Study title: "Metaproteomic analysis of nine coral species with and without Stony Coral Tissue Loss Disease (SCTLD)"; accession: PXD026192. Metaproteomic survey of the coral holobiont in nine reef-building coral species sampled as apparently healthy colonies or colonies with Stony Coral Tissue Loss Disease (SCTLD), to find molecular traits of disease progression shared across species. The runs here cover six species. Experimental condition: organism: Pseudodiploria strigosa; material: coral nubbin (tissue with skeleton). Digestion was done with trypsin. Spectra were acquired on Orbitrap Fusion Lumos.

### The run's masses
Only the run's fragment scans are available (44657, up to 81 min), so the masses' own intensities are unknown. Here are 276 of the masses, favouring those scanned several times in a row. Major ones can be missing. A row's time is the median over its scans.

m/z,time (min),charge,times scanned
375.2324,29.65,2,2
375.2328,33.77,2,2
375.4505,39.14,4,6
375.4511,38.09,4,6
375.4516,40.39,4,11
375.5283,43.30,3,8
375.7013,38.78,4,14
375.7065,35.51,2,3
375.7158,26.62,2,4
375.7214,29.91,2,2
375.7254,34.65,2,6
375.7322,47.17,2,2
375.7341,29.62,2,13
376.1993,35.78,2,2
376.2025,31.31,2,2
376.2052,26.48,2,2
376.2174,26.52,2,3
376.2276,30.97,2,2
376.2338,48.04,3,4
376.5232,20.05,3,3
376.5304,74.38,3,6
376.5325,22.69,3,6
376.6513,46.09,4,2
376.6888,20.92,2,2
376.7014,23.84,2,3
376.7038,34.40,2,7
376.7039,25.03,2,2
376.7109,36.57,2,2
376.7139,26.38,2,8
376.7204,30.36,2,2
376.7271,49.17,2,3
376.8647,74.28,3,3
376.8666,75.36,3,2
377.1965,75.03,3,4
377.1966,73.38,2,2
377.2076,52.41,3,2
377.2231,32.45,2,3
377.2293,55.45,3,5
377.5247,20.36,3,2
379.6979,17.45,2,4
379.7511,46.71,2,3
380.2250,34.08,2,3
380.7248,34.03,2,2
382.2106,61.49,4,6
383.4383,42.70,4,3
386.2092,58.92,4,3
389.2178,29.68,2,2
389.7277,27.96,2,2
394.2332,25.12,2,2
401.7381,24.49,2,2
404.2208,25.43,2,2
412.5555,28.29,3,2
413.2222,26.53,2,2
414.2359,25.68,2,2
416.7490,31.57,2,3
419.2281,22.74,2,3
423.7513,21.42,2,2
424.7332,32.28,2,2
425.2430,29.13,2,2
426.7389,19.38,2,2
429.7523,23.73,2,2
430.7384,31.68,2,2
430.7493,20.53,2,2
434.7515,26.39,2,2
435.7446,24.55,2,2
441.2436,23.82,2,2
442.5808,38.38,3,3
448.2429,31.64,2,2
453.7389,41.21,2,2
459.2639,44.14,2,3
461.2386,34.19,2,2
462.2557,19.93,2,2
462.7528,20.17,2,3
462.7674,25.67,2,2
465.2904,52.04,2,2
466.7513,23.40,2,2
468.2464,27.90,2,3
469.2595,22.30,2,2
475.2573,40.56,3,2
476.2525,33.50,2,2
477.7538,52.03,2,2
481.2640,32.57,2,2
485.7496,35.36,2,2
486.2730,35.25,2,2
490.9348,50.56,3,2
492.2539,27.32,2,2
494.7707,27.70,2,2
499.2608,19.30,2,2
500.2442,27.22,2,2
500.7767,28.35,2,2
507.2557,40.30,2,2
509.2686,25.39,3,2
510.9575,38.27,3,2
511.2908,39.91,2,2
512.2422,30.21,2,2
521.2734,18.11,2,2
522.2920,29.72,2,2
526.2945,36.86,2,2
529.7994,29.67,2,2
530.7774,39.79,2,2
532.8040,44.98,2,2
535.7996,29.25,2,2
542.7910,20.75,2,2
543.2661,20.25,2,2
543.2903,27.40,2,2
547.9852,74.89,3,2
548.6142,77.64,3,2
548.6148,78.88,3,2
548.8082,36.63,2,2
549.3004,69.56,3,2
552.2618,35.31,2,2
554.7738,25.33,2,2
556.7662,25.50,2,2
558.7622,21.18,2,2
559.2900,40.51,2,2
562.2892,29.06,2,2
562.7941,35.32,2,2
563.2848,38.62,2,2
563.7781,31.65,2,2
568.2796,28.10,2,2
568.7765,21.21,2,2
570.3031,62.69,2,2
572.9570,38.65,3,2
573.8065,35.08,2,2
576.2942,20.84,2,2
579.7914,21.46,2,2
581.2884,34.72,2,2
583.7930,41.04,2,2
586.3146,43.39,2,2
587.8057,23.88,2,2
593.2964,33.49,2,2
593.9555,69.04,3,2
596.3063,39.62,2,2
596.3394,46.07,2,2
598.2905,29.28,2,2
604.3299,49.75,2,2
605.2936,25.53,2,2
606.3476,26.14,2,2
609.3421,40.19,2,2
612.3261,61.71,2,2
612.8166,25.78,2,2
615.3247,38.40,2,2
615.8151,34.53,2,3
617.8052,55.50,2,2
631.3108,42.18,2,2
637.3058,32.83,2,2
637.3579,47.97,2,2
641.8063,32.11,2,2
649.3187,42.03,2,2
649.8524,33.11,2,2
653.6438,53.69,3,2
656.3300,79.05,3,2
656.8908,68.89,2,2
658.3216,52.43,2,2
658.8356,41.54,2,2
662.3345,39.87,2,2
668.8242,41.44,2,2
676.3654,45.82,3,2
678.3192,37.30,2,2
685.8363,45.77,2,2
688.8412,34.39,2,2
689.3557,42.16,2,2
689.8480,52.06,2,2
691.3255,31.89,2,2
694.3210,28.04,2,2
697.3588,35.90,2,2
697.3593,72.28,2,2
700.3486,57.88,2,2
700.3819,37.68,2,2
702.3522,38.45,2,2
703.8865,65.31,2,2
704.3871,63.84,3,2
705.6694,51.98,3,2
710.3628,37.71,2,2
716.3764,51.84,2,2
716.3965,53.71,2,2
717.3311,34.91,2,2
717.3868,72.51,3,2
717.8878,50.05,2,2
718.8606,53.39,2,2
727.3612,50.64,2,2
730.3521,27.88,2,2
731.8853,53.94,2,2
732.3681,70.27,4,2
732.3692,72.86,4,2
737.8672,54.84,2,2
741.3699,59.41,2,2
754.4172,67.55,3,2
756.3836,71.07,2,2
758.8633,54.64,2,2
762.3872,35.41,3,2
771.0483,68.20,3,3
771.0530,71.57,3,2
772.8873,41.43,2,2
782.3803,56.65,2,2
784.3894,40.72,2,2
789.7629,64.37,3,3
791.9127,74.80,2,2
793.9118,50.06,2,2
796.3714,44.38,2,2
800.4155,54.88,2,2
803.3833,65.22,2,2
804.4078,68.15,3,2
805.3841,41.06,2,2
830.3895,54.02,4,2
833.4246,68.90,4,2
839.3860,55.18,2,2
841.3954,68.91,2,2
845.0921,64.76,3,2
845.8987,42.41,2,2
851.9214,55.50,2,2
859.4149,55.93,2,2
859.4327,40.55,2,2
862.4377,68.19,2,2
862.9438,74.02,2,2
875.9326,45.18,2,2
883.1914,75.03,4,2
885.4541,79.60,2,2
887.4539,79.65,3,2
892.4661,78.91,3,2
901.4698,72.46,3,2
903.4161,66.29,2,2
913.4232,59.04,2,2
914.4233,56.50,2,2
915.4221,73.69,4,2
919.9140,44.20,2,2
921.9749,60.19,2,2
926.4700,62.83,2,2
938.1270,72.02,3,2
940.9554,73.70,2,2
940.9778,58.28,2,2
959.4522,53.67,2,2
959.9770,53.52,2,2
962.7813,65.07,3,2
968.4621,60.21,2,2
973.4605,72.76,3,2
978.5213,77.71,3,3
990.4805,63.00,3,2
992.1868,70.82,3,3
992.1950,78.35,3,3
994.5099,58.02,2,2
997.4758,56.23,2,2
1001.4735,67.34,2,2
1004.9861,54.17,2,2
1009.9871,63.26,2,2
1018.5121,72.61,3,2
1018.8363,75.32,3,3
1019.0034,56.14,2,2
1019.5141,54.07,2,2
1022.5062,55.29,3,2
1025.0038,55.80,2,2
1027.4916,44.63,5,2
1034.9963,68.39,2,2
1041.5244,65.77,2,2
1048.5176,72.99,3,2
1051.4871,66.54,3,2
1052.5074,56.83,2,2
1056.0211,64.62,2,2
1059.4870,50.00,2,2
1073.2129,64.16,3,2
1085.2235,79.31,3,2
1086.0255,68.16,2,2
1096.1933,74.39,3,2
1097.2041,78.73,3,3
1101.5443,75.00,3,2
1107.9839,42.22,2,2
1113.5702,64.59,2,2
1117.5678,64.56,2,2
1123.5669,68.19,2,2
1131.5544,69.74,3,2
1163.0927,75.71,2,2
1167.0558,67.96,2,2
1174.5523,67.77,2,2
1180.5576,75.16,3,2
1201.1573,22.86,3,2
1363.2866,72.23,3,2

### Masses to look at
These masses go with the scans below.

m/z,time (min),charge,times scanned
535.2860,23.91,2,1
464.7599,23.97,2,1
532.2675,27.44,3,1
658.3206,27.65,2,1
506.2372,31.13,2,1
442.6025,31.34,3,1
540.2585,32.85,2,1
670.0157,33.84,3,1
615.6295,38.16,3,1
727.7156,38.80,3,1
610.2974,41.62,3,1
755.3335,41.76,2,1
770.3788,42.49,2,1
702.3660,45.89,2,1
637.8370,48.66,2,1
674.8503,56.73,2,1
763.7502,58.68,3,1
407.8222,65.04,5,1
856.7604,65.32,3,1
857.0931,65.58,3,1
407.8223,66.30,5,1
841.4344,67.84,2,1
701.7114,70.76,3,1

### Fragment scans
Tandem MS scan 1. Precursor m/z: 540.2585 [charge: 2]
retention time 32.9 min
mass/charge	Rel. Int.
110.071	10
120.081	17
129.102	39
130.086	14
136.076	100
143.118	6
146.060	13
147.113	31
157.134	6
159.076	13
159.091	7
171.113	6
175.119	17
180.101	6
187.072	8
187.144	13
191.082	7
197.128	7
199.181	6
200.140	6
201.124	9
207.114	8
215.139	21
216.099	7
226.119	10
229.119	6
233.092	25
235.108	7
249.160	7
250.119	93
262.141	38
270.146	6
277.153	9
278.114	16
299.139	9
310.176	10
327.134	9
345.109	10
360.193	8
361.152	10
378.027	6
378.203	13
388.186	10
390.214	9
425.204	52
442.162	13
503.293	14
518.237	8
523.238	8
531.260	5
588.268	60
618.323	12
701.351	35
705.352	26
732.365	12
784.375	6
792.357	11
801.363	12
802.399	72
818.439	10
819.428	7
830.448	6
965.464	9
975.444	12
Matches: {"NYTIYYDK": "99%"}
Explained peaks: Y immonium (136.076), a2 (250.119), y6 (802.399), y4 (588.268), y3 (425.204), y1-H2O (129.102), y2 (262.141), y5 (701.351), y1 (147.113), int TI (215.139), b2 (278.114), y1-NH3 (130.086), int YTI (378.203), int TI-CO (187.144), int YYD (442.162), b3-H2O (361.152), y7 (965.464), int YY-CO (299.139), int YY (327.134), int IY (277.153), int YTI-H2O (360.193), int TI-H2O (197.128), int IY-CO (249.160)

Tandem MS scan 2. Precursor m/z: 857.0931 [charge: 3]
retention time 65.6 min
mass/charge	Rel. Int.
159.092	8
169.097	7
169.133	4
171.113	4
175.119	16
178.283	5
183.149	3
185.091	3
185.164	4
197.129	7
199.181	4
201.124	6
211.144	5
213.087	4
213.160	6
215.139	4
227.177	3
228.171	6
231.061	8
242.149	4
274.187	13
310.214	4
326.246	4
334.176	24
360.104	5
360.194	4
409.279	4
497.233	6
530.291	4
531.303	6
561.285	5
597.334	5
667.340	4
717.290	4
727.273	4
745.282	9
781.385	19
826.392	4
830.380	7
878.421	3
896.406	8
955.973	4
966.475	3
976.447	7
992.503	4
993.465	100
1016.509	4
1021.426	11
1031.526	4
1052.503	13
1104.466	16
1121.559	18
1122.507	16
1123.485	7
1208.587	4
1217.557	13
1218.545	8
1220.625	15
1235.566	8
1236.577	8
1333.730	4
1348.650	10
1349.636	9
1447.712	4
Matches: {"DDEFTHLYTLIVKPDNTYEVR with an M+1 precursor": "99%"}
Explained peaks: y8 (993.465), y5(2+) (334.176), y6 (781.385), y9 (1121.559), y1 (175.119), b9-H2O (1104.466), y10 (1220.625), y2 (274.187), b10-H2O (1217.557), b8 (1021.426), b11 (1348.650), b6 (745.282), b2 (231.061), b10 13C (1236.577), y7 (896.406), b10 (1235.566), int TL-H2O (197.129), y8-NH3 (976.447), y8(2+) (497.233), int VK (228.171), int IV (213.160), b3 (360.104), y9(2+) (561.285), b6-H2O (727.273), y11 (1333.730), y5 (667.340), b12 (1447.712), a6 (717.290), int IV-CO (185.164), int TL (215.139), int LIV (326.246), int LI-CO (199.181), int PD (213.087), int LI (227.177), int PD-CO (185.091)

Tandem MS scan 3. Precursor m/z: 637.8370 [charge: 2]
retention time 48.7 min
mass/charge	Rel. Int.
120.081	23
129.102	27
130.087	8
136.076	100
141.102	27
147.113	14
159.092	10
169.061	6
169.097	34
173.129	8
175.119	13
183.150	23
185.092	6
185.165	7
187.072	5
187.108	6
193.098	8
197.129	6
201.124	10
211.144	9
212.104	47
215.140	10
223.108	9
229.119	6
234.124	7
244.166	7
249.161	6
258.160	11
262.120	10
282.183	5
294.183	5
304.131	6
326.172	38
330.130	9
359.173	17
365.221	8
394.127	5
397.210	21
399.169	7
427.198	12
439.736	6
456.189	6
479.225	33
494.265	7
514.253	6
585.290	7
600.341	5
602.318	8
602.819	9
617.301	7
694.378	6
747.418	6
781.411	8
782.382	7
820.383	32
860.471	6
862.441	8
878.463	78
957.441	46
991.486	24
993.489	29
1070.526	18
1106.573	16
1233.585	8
Matches: {"APLDPSSLEAFK": "99%"}
Explained peaks: y8 (878.463), int PLD (326.172), b2 (169.097), y9 (993.489), y1-H2O (129.102), a2 (141.102), F immonium (120.081), b4 (397.210), y10 (1106.573), y1 (147.113), y11(2+) 13C (602.819), y11(2+) (602.318), b8 (781.411), y1-NH3 (130.087), y3 (365.221), b5 (494.265), int PSSLEA (585.290), y8(2+) (439.736), int PSSLE (514.253), y6 (694.378), b3 (282.183), y2 (294.183)

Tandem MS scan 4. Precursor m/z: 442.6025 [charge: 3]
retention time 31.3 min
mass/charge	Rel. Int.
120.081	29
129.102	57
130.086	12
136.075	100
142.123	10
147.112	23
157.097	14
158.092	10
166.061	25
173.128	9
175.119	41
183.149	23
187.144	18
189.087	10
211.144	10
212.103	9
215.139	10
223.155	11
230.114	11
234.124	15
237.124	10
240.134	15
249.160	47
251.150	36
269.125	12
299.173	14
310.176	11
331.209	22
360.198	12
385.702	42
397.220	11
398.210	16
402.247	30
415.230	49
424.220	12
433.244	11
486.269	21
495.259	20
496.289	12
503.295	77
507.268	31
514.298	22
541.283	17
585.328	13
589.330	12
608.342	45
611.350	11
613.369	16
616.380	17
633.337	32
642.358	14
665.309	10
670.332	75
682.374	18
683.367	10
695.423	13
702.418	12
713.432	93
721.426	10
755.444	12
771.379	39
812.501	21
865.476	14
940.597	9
Matches: {"VGTQKVPLTAGVR": "99%"}
Explained peaks: y7 (713.432), y5 (503.295), a2 (129.102), int GTQK (415.230), y1 (175.119), y4 (402.247), b5 (514.298), y3 (331.209), y8 (812.501), y5-NH3 (486.269), y6 (616.380), b6 (613.369), b3-H2O (240.134), b2 (157.097), y7-H2O (695.423), b5-H2O (496.289), int TAG (230.114), y1-NH3 (158.092), int TAG-H2O (212.103), y9 (940.597)

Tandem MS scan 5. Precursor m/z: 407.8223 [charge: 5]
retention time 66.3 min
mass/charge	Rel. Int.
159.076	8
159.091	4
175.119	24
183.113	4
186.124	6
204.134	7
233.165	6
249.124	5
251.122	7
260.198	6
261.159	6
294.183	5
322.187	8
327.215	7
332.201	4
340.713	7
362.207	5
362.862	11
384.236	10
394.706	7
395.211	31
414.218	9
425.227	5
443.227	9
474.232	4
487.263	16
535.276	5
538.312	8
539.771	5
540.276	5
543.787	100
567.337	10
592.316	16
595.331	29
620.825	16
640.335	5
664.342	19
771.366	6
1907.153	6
Matches: {"GLRGPGGLSGPP[Oxidation]GKTGRP[Oxidation]GER": "75%", "other": "25%"}
Explained peaks: y10(2+) (543.787), y11(3+) (395.211), b7 (595.331), y1 (175.119), y13(2+) (664.342), y11(2+) (592.316), y9(2+) (487.263), y12(2+) (620.825), y10(3+) (362.862), a7 (567.337), b4 (384.236), y12(3+) (414.218), y13(3+) (443.227), b6 (538.312), int TG (159.076), y7(2+) (394.706), b3 (327.215), int GK (186.124), y10-NH3(2+) (535.276), y4 (474.232)

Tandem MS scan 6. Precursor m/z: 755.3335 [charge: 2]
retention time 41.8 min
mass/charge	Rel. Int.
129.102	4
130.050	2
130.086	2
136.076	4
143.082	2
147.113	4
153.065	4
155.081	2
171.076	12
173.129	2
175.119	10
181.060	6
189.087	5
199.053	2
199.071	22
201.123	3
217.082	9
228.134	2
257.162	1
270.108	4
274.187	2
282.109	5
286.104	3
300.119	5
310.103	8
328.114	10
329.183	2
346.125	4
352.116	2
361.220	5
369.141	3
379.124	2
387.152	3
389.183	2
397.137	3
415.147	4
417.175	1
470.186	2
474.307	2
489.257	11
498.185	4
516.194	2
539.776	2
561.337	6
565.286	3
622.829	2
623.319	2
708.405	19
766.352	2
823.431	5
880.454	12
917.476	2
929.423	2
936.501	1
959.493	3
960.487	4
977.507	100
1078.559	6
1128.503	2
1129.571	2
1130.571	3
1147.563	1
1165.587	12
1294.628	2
Matches: unassigned

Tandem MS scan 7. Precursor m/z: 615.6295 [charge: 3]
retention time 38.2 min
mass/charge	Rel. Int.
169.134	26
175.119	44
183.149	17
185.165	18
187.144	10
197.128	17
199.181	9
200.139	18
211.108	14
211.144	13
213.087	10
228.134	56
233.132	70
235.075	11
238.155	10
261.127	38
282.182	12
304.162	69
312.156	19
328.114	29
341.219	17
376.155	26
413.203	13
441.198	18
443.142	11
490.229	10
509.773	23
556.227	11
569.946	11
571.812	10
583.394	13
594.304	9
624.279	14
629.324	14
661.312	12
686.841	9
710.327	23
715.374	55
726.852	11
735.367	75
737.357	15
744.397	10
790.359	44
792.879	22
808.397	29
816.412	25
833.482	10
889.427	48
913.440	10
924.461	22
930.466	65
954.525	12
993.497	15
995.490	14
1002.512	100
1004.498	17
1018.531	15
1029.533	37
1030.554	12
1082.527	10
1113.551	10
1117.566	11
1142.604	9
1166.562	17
Matches: {"M[Oxidation]LDPDDLVNTPKADER": "99%"}
Explained peaks: y13(2+) (735.367), a2 (233.132), y2 (304.162), y8 (930.466), y6 (715.374), y1 (175.119), b2 (261.127), y9 (1029.533), int DPD (328.114), b3 (376.155), y14(2+) (792.879), b3-CH4SO (312.156), int LDPD (441.198), int KA (200.139), b2-CH4SO (197.128), y11(2+) (629.324), y13-NH3(2+) (726.852), int DPDD (443.142), y10(2+) (571.812), y4 (490.229), y8-NH3 (913.440), int DP (213.087), y12(2+) (686.841)

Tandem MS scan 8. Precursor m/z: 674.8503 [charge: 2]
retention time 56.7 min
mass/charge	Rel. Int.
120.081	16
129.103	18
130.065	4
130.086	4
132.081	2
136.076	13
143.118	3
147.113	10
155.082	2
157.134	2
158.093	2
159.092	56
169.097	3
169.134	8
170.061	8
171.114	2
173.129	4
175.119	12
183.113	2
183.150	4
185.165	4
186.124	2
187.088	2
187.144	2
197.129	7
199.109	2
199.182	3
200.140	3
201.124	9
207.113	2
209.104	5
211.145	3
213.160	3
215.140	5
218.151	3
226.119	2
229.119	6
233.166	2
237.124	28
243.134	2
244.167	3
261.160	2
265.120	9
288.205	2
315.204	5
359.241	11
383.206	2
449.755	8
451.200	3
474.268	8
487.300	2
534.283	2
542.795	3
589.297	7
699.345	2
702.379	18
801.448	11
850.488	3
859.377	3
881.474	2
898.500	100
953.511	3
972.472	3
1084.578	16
Matches: {"TYWPVIDDALR": "99%"}
Explained peaks: y8 (898.500), W immonium (159.092), a2 (237.124), y6 (702.379), y9 (1084.578), Y immonium (136.076), y1 (175.119), y7 (801.448), y3 (359.241), int ID-CO (201.124), b2 (265.120), y4 (474.268), int PV-CO (169.134), y8(2+) (449.755), y5 (589.297), int PV (197.129), int ID (229.119), int VI-CO (185.165), int VI (213.160), b3 (451.200), y9(2+) (542.795), y8-NH3 (881.474), y2 (288.205), y9-NH3(2+) (534.283), y1-NH3 (158.093), int WPV (383.206)

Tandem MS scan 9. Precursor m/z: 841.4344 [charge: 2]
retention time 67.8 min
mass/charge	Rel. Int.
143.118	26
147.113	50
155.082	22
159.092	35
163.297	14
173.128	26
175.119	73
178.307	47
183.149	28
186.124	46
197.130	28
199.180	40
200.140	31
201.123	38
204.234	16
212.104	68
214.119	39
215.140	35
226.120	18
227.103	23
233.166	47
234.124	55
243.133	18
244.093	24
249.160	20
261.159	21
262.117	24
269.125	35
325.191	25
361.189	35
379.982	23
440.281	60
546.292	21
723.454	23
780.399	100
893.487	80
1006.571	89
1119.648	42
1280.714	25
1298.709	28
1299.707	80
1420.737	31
Matches: {"NFDDALLLSFVGQSR": "99%"}
Explained peaks: y7 (780.399), y9 (1006.571), y8 (893.487), y1 (175.119), a2 (234.124), y10 (1119.648), b13 (1420.737), b2 (262.117), y5 (546.292)

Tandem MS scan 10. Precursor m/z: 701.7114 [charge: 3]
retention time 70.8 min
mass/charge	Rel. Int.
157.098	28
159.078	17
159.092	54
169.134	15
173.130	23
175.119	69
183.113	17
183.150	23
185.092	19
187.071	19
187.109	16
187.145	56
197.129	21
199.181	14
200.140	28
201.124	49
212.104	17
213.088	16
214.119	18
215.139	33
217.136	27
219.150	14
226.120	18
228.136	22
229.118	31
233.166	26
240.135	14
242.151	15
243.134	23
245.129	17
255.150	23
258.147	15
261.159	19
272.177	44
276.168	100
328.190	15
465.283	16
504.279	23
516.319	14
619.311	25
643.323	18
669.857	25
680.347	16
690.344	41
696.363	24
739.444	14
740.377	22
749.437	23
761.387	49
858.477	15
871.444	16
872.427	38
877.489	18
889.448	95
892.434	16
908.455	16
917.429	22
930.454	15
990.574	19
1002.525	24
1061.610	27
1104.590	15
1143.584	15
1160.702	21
Matches: {"GVGVAELLFNTIQAADIDTR": "99%"}
Explained peaks: y2 (276.168), y8 (889.448), y1 (175.119), y7 (761.387), y6 (690.344), y8-NH3 (872.427), b2 (157.098), y5 (619.311), y9 (1002.525), y4 (504.279), int GVA (228.136), b3 (214.119), y8-H2O (871.444), b8 (739.444)

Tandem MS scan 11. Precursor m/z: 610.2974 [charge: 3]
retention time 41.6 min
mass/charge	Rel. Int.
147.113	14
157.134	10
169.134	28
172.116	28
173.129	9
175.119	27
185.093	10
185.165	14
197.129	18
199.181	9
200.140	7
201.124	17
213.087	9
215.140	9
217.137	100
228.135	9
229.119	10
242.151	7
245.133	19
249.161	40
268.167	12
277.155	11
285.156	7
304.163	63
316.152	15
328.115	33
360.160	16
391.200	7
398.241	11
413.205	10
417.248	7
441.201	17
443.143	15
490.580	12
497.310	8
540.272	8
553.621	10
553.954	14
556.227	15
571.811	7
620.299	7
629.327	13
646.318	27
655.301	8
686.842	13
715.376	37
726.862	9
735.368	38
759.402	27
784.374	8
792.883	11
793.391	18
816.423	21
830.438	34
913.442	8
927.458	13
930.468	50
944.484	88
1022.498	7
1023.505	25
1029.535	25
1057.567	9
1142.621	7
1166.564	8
Against scan 7, the neutral mass is about 16.00 Da lighter. Recurring here: that scan's y6, y8, y9, y10(2+), y11(2+), y12(2+), y13(2+) and y14(2+). Moved by the same mass: that scan's b2 to 245.133, b3 to 360.160.
Matches: {"MLDPDDLVNTPKADER": "99%"}
Explained peaks: a2 (217.137), y2 (304.163), y8 (930.468), y13(2+) (735.368), y6 (715.376), int DPD (328.115), y1 (175.119), y9 (1029.535), y7 (816.423), b2 (245.133), y14(2+) 13C (793.391), int LDPD (441.201), b3 (360.160), int DPDD (443.143), y12(2+) (686.842), y11(2+) (629.327), y13(3+) (490.580), y14(2+) (792.883), int TPKA (398.241), y13-NH3(2+) (726.862), y14-NH3(2+) (784.374), int PDDLV (540.272), y8-NH3 (913.442), y10 (1142.621), y10(2+) (571.811)
Looks chimeric with: YLNALNDIER, 2+, precursor 610.82. Ions: b2 (277.155), b3 (391.200), y3 (417.248), y5 (646.318), y6 (759.402), y7 (830.438), y8 (944.484), y9 (1057.567)

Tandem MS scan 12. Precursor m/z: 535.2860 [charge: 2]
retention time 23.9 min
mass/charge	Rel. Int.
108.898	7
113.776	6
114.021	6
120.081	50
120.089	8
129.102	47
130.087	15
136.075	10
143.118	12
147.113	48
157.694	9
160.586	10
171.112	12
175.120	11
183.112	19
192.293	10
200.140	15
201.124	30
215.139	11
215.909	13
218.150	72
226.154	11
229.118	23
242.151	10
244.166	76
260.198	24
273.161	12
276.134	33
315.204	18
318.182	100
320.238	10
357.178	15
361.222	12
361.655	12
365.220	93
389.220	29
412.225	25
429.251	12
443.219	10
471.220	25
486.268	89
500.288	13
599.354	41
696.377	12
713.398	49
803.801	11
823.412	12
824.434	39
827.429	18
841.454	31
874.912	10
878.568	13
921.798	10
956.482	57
Matches: {"LDQNIGNAPK": "99%"}
Explained peaks: y5 (486.268), y2 (244.166), y9 (956.482), y7 (713.398), y1 (147.113), y1-H2O (129.102), y6 (599.354), y8-NH3 (824.434), y8 (841.454), a2 (201.124), y4-NH3 (412.225), b4 (471.220), b2 (229.118), y3 (315.204), y1-NH3 (130.087), b3 (357.178), int IG-CO (143.118), y4 (429.251), int IG (171.112), y2-H2O (226.154)

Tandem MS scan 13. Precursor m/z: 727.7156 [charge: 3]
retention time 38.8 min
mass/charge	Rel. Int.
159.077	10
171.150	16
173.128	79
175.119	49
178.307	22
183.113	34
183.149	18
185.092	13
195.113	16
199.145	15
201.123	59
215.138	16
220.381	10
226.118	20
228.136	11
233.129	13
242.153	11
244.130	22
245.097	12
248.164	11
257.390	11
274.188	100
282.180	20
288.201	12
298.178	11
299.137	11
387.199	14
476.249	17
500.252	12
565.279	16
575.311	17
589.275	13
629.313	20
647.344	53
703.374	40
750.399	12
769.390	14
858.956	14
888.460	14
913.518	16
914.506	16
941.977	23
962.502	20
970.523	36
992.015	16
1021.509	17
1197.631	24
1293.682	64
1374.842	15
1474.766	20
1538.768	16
Matches: {"VTVTDKPM[Oxidation]PPEGPIQVSDVR": "99%"}
Explained peaks: y2 (274.188), a2 (173.128), y12 (1293.682), b2 (201.123), y12(2+) (647.344), y1 (175.119), y6 (703.374), y9 (970.523), b2-H2O (183.113), int DK (244.130), b3-H2O (282.180), y5 (575.311), y4 (476.249), y3(2+) (195.113), y8 (913.518), y14(2+) (769.390), b8 (888.460), int PM[Oxidation] (245.097), int QV (228.136)

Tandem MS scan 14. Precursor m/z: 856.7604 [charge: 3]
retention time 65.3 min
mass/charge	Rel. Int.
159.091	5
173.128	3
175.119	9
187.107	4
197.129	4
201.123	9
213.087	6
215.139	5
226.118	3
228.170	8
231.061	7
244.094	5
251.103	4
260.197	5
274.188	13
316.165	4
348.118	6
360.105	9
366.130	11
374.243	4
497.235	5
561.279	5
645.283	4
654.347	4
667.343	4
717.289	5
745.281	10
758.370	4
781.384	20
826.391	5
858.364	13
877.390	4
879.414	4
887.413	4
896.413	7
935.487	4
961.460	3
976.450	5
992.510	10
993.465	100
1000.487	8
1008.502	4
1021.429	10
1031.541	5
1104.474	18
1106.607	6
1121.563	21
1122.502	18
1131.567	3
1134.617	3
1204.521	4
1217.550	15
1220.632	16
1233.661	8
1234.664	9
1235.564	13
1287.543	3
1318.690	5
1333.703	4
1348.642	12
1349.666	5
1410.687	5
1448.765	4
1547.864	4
Matches: {"DDEFTHLYTLIVKPDNTYEVR": "99%"}
Explained peaks: y8 (993.465), y9 (1121.563), y6 (781.384), b9-H2O (1104.474), y10 (1220.632), b10-H2O (1217.550), b10 (1235.564), y2 (274.188), b7 (858.364), b11 (1348.642), b8 (1021.429), b6 (745.281), y1 (175.119), b3 (360.105), int VK (228.170), y7 (896.413), b2 (231.061), int PD (213.087), int TL (215.139), y8(2+) (497.235), y9(2+) (561.279), y17(2+) (1031.541), y8-NH3 (976.450), a6 (717.289), y11 (1333.703), y5 (667.343), int TL-H2O (197.129), y13 (1547.864)

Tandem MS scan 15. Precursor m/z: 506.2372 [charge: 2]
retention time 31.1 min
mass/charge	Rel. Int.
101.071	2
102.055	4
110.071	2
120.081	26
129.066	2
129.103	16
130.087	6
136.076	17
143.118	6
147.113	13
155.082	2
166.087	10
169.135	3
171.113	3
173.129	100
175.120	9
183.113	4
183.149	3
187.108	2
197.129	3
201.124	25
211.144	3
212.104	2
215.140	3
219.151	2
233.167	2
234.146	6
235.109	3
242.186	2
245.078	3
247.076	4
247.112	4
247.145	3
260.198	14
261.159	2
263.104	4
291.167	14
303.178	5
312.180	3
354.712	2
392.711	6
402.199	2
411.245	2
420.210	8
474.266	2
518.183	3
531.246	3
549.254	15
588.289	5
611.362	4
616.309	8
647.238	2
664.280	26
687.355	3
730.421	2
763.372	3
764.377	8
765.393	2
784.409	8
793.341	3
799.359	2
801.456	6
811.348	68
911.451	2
Matches: {"SLFDEEGSK": "99%"}
Explained peaks: a2 (173.129), y7 (811.348), F immonium (120.081), y6 (664.280), b2 (201.124), y1-H2O (129.103), y5 (549.254), y3 (291.167), y1 (147.113), y4 (420.210), y1-NH3 (130.087), y2 (234.146), b2-H2O (183.113), E immonium (102.055), int FD (263.104), y5-H2O (531.246), y7-H2O (793.341), int DE (245.078), int FD-CO (235.109), y4-H2O (402.199), int LF-CO (233.167), int LF (261.159)

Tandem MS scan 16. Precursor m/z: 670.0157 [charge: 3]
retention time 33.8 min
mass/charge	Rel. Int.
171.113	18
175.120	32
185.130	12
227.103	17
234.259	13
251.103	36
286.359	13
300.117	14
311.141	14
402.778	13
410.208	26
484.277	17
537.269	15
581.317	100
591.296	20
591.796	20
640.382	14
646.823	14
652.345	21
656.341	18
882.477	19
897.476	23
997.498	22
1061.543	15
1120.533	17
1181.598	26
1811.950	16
Matches: {"AVNKAGVGEPSDSTLPHTAR with an M+1 precursor": "90%"}
Explained peaks: y5 (581.317), y1 (175.120), y11 (1181.598), y9 (997.498), y11(2+) 13C (591.796), y11(2+) (591.296), y8 (882.477), b2 (171.113), int EP (227.103), b7 (640.382), y12-H2O(2+) (646.823), int PSD (300.117)

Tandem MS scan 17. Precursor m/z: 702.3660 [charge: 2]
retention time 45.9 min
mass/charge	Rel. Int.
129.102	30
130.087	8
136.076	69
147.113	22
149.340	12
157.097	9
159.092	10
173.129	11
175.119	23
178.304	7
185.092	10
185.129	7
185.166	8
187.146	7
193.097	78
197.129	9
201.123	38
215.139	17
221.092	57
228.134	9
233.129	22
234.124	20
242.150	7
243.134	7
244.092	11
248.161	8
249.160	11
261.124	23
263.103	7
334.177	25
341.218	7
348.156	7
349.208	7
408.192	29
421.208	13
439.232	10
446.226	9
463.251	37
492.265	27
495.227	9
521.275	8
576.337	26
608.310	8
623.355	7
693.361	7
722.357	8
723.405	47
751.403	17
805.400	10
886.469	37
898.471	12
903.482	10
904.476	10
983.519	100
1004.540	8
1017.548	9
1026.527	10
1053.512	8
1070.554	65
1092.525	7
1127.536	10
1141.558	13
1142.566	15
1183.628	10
Matches: {"GYISPYFINTTK": "99%"}
Explained peaks: y8 (983.519), a2 (193.097), Y immonium (136.076), y9 (1070.554), b2 (221.092), y6 (723.405), int IS (201.123), y4 (463.251), y7 (886.469), y1-H2O (129.102), int PYF (408.192), y8(2+) (492.265), y5 (576.337), b3 (334.177), int PY (261.124), y1 (147.113), int PY-CO (233.129), b4 (421.208), int IS-CO (173.129), y10 (1183.628), int SP (185.092), int SP-CO (157.097), int IN (228.134), y4-NH3 (446.226), int SPYF (495.227), y2 (248.161), y1-NH3 (130.087), int PYFI (521.275), y3 (349.208), precursor-H2O(2+) (693.361), int SPY (348.156)

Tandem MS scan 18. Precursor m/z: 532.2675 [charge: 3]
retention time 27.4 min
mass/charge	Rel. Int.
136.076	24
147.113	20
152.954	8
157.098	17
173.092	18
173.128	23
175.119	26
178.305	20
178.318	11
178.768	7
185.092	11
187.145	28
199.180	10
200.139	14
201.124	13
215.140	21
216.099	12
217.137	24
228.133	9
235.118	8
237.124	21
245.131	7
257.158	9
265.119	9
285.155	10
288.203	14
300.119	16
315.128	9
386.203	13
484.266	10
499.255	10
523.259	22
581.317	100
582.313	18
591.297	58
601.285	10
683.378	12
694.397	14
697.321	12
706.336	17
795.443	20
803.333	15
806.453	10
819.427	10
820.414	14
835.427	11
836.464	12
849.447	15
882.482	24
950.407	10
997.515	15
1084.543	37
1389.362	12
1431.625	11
Matches: {"AGVGEPSDSTLPHTAR": "99%"}
Explained peaks: y5 (581.317), y11(2+) (591.297), y10 (1084.543), y1 (175.119), y8 (882.482), y7 (795.443), int PSD (300.119), y9 (997.515), a3 (200.139), y6 (694.397), b4 (285.155), int PSDSTL (601.285), y9(2+) (499.255), y4 (484.266), b3 (228.133)

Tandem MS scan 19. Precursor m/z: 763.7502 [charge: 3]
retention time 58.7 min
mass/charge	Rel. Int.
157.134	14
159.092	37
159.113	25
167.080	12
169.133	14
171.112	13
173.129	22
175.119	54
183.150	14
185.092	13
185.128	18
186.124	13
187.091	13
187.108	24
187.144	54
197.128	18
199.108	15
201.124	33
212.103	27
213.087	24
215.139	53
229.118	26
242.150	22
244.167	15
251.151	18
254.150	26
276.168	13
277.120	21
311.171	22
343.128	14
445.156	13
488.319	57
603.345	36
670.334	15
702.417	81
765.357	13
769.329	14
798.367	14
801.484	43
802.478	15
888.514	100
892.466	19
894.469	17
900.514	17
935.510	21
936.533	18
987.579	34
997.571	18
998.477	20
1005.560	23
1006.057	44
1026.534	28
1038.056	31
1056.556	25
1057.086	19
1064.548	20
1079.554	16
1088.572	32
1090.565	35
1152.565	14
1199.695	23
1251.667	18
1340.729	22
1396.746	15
Matches: {"LTGM[Oxidation]AFRVPTPDVSVVDLTVR": "99%"}
Explained peaks: y8 (888.514), y6 (702.417), y4 (488.319), y1 (175.119), a2 (187.144), b2 (215.139), y19-CH4SO(2+) (1006.057), y7 (801.484), y5 (603.345), b10 (1090.565), y9 (987.579), int TV (201.124), y20(2+) (1088.572), y19(2+) (1038.056), int DL (229.118), b3-H2O (254.150), int VS-CO (159.113), int PD (213.087), int VS (187.108), int TV-CO (173.129), b8 (892.466), b2-H2O (197.128), y16(2+) (900.514), y20-H2O(2+) (1079.554), a3 (244.167), int PT (199.108), int PT-CO (171.112), int PD-CO (185.092)

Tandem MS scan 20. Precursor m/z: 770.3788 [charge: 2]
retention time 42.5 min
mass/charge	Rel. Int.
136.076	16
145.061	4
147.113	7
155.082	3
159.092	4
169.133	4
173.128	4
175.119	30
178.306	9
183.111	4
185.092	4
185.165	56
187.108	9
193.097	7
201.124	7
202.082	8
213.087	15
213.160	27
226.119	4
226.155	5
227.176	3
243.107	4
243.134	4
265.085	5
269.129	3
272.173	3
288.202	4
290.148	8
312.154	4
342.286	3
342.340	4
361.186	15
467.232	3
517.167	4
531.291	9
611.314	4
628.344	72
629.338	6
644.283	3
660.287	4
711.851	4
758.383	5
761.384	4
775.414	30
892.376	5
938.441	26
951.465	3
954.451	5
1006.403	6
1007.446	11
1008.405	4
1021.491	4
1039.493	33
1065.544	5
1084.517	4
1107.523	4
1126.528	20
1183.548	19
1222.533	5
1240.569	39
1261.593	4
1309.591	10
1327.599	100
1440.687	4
Matches: {"VLSGGSTM[Oxidation]YPGIADR": "99%"}
Explained peaks: y13 (1327.599), y6 (628.344), a2 (185.165), y12 (1240.569), y9 (1039.493), y1 (175.119), b2 (213.160), y8 (938.441), y10 (1126.528), y11 (1183.548), Y immonium (136.076), y3 (361.186), y13-H2O (1309.591), y5 (531.291), int SGG (202.082), y2 (290.148), int LS (201.124), y6-NH3 (611.314), int SG (145.061), y9-H2O (1021.491), y14 (1440.687), int LS-CO (173.128), int PG (155.082)

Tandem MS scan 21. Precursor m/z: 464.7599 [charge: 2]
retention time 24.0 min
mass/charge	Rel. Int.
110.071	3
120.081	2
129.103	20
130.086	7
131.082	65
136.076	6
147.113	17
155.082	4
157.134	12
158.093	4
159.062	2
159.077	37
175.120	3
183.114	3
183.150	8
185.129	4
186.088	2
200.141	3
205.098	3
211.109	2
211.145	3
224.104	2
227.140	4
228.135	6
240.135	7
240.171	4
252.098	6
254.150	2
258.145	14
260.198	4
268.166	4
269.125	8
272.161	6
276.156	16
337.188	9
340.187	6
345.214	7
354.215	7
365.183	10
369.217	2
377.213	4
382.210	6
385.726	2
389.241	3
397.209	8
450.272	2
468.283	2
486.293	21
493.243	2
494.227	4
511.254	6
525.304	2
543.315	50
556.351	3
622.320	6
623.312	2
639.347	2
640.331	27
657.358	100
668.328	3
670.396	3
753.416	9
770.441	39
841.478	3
Matches: {"SAINGPIEK": "99%"}
Explained peaks: y6 (657.358), a2 (131.082), y5 (543.315), y7 (770.441), b2 (159.077), y6-NH3 (640.331), y4 (486.293), y1-H2O (129.103), y1 (147.113), y2 (276.156), y2-H2O (258.145), int AI-CO (157.134), y7-NH3 (753.416), int PI-CO (183.150), int GPIE (397.209), int NGP (269.125), y1-NH3 (130.086), b3 (272.161), int PIE (340.187), int IN (228.135), int INGP (382.210), int GPI (268.166), y7-NH3(2+) (377.213), int AI (185.129), int GP (155.082), y3 (389.241), y8 (841.478), int PI (211.145), int IN-CO (200.141), y5-H2O (525.304), b3-H2O (254.150), y6-H2O (639.347), y4-H2O (468.283), y7(2+) (385.726)

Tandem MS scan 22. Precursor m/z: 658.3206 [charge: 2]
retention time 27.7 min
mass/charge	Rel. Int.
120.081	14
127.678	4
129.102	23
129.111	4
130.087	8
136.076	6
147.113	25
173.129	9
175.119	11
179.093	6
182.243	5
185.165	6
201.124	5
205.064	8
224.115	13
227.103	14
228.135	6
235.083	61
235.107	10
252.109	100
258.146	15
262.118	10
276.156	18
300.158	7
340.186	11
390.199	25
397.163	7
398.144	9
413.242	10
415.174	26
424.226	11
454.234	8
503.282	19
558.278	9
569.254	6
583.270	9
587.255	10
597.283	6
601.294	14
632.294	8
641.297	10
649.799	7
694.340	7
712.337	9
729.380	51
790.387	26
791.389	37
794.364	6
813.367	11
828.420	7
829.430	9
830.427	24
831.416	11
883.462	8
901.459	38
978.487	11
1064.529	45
Matches: {"NHYATPEINEK": "99%"}
Explained peaks: b2 (252.109), b2-NH3 (235.083), y6 (729.380), y9 (1064.529), y8 (901.459), b3 (415.174), y1 (147.113), y3 (390.199), y7 (830.427), y1-H2O (129.102), y4 (503.282), y2 (276.156), y2-H2O (258.146), int PE (227.103), y10(2+) (601.294), a2 (224.115), int PEI (340.186), b5 (587.255), int YA (235.107), int PEINE (583.270), b3-NH3 (398.144), y8-H2O (883.462), y1-NH3 (130.087), b3-H2O (397.163), precursor-NH3(2+) (649.799), b5-H2O (569.254), int IN (228.135), Y immonium (136.076)

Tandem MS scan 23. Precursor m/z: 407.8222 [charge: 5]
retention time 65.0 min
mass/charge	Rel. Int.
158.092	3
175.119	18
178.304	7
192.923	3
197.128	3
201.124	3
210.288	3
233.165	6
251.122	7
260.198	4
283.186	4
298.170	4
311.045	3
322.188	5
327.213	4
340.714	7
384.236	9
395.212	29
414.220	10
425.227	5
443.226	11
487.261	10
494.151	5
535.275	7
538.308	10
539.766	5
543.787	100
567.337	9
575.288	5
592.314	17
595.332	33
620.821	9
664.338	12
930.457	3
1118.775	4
Matches: {"GLRGPGGLSGPP[Oxidation]GKTGRP[Oxidation]GER": "70%", "other": "30%"}
Explained peaks: y10(2+) (543.787), b7 (595.332), y11(3+) (395.212), y1 (175.119), y11(2+) (592.314), y13(2+) (664.338), y13(3+) (443.226), y12(3+) (414.220), b6 (538.308), y9(2+) (487.261), b4 (384.236), a7 (567.337), y12(2+) (620.821), y10-NH3(2+) (535.275), b7(2+) (298.170), b3 (327.213), int LS (201.124), y1-NH3 (158.092)

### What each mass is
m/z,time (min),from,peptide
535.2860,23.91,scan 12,LDQNIGNAPK
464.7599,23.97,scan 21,SAINGPIEK
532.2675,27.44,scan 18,AGVGEPSDSTLPHTAR
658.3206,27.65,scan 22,NHYATPEINEK
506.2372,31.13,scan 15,SLFDEEGSK
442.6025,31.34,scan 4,VGTQKVPLTAGVR
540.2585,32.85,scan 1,NYTIYYDK
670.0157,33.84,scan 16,AVNKAGVGEPSDSTLPHTAR with an M+1 precursor
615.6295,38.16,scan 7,M[Oxidation]LDPDDLVNTPKADER
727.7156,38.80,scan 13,VTVTDKPM[Oxidation]PPEGPIQVSDVR
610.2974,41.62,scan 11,MLDPDDLVNTPKADER
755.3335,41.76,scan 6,no label
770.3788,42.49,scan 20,VLSGGSTM[Oxidation]YPGIADR
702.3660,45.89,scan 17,GYISPYFINTTK
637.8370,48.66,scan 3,APLDPSSLEAFK
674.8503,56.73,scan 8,TYWPVIDDALR
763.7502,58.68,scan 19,LTGM[Oxidation]AFRVPTPDVSVVDLTVR
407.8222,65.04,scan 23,GLRGPGGLSGPP[Oxidation]GKTGRP[Oxidation]GER (uncertain)
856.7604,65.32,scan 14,DDEFTHLYTLIVKPDNTYEVR
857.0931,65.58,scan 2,DDEFTHLYTLIVKPDNTYEVR with an M+1 precursor
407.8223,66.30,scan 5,GLRGPGGLSGPP[Oxidation]GKTGRP[Oxidation]GER (uncertain)
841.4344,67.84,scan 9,NFDDALLLSFVGQSR
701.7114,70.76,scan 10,GVGVAELLFNTIQAADIDTR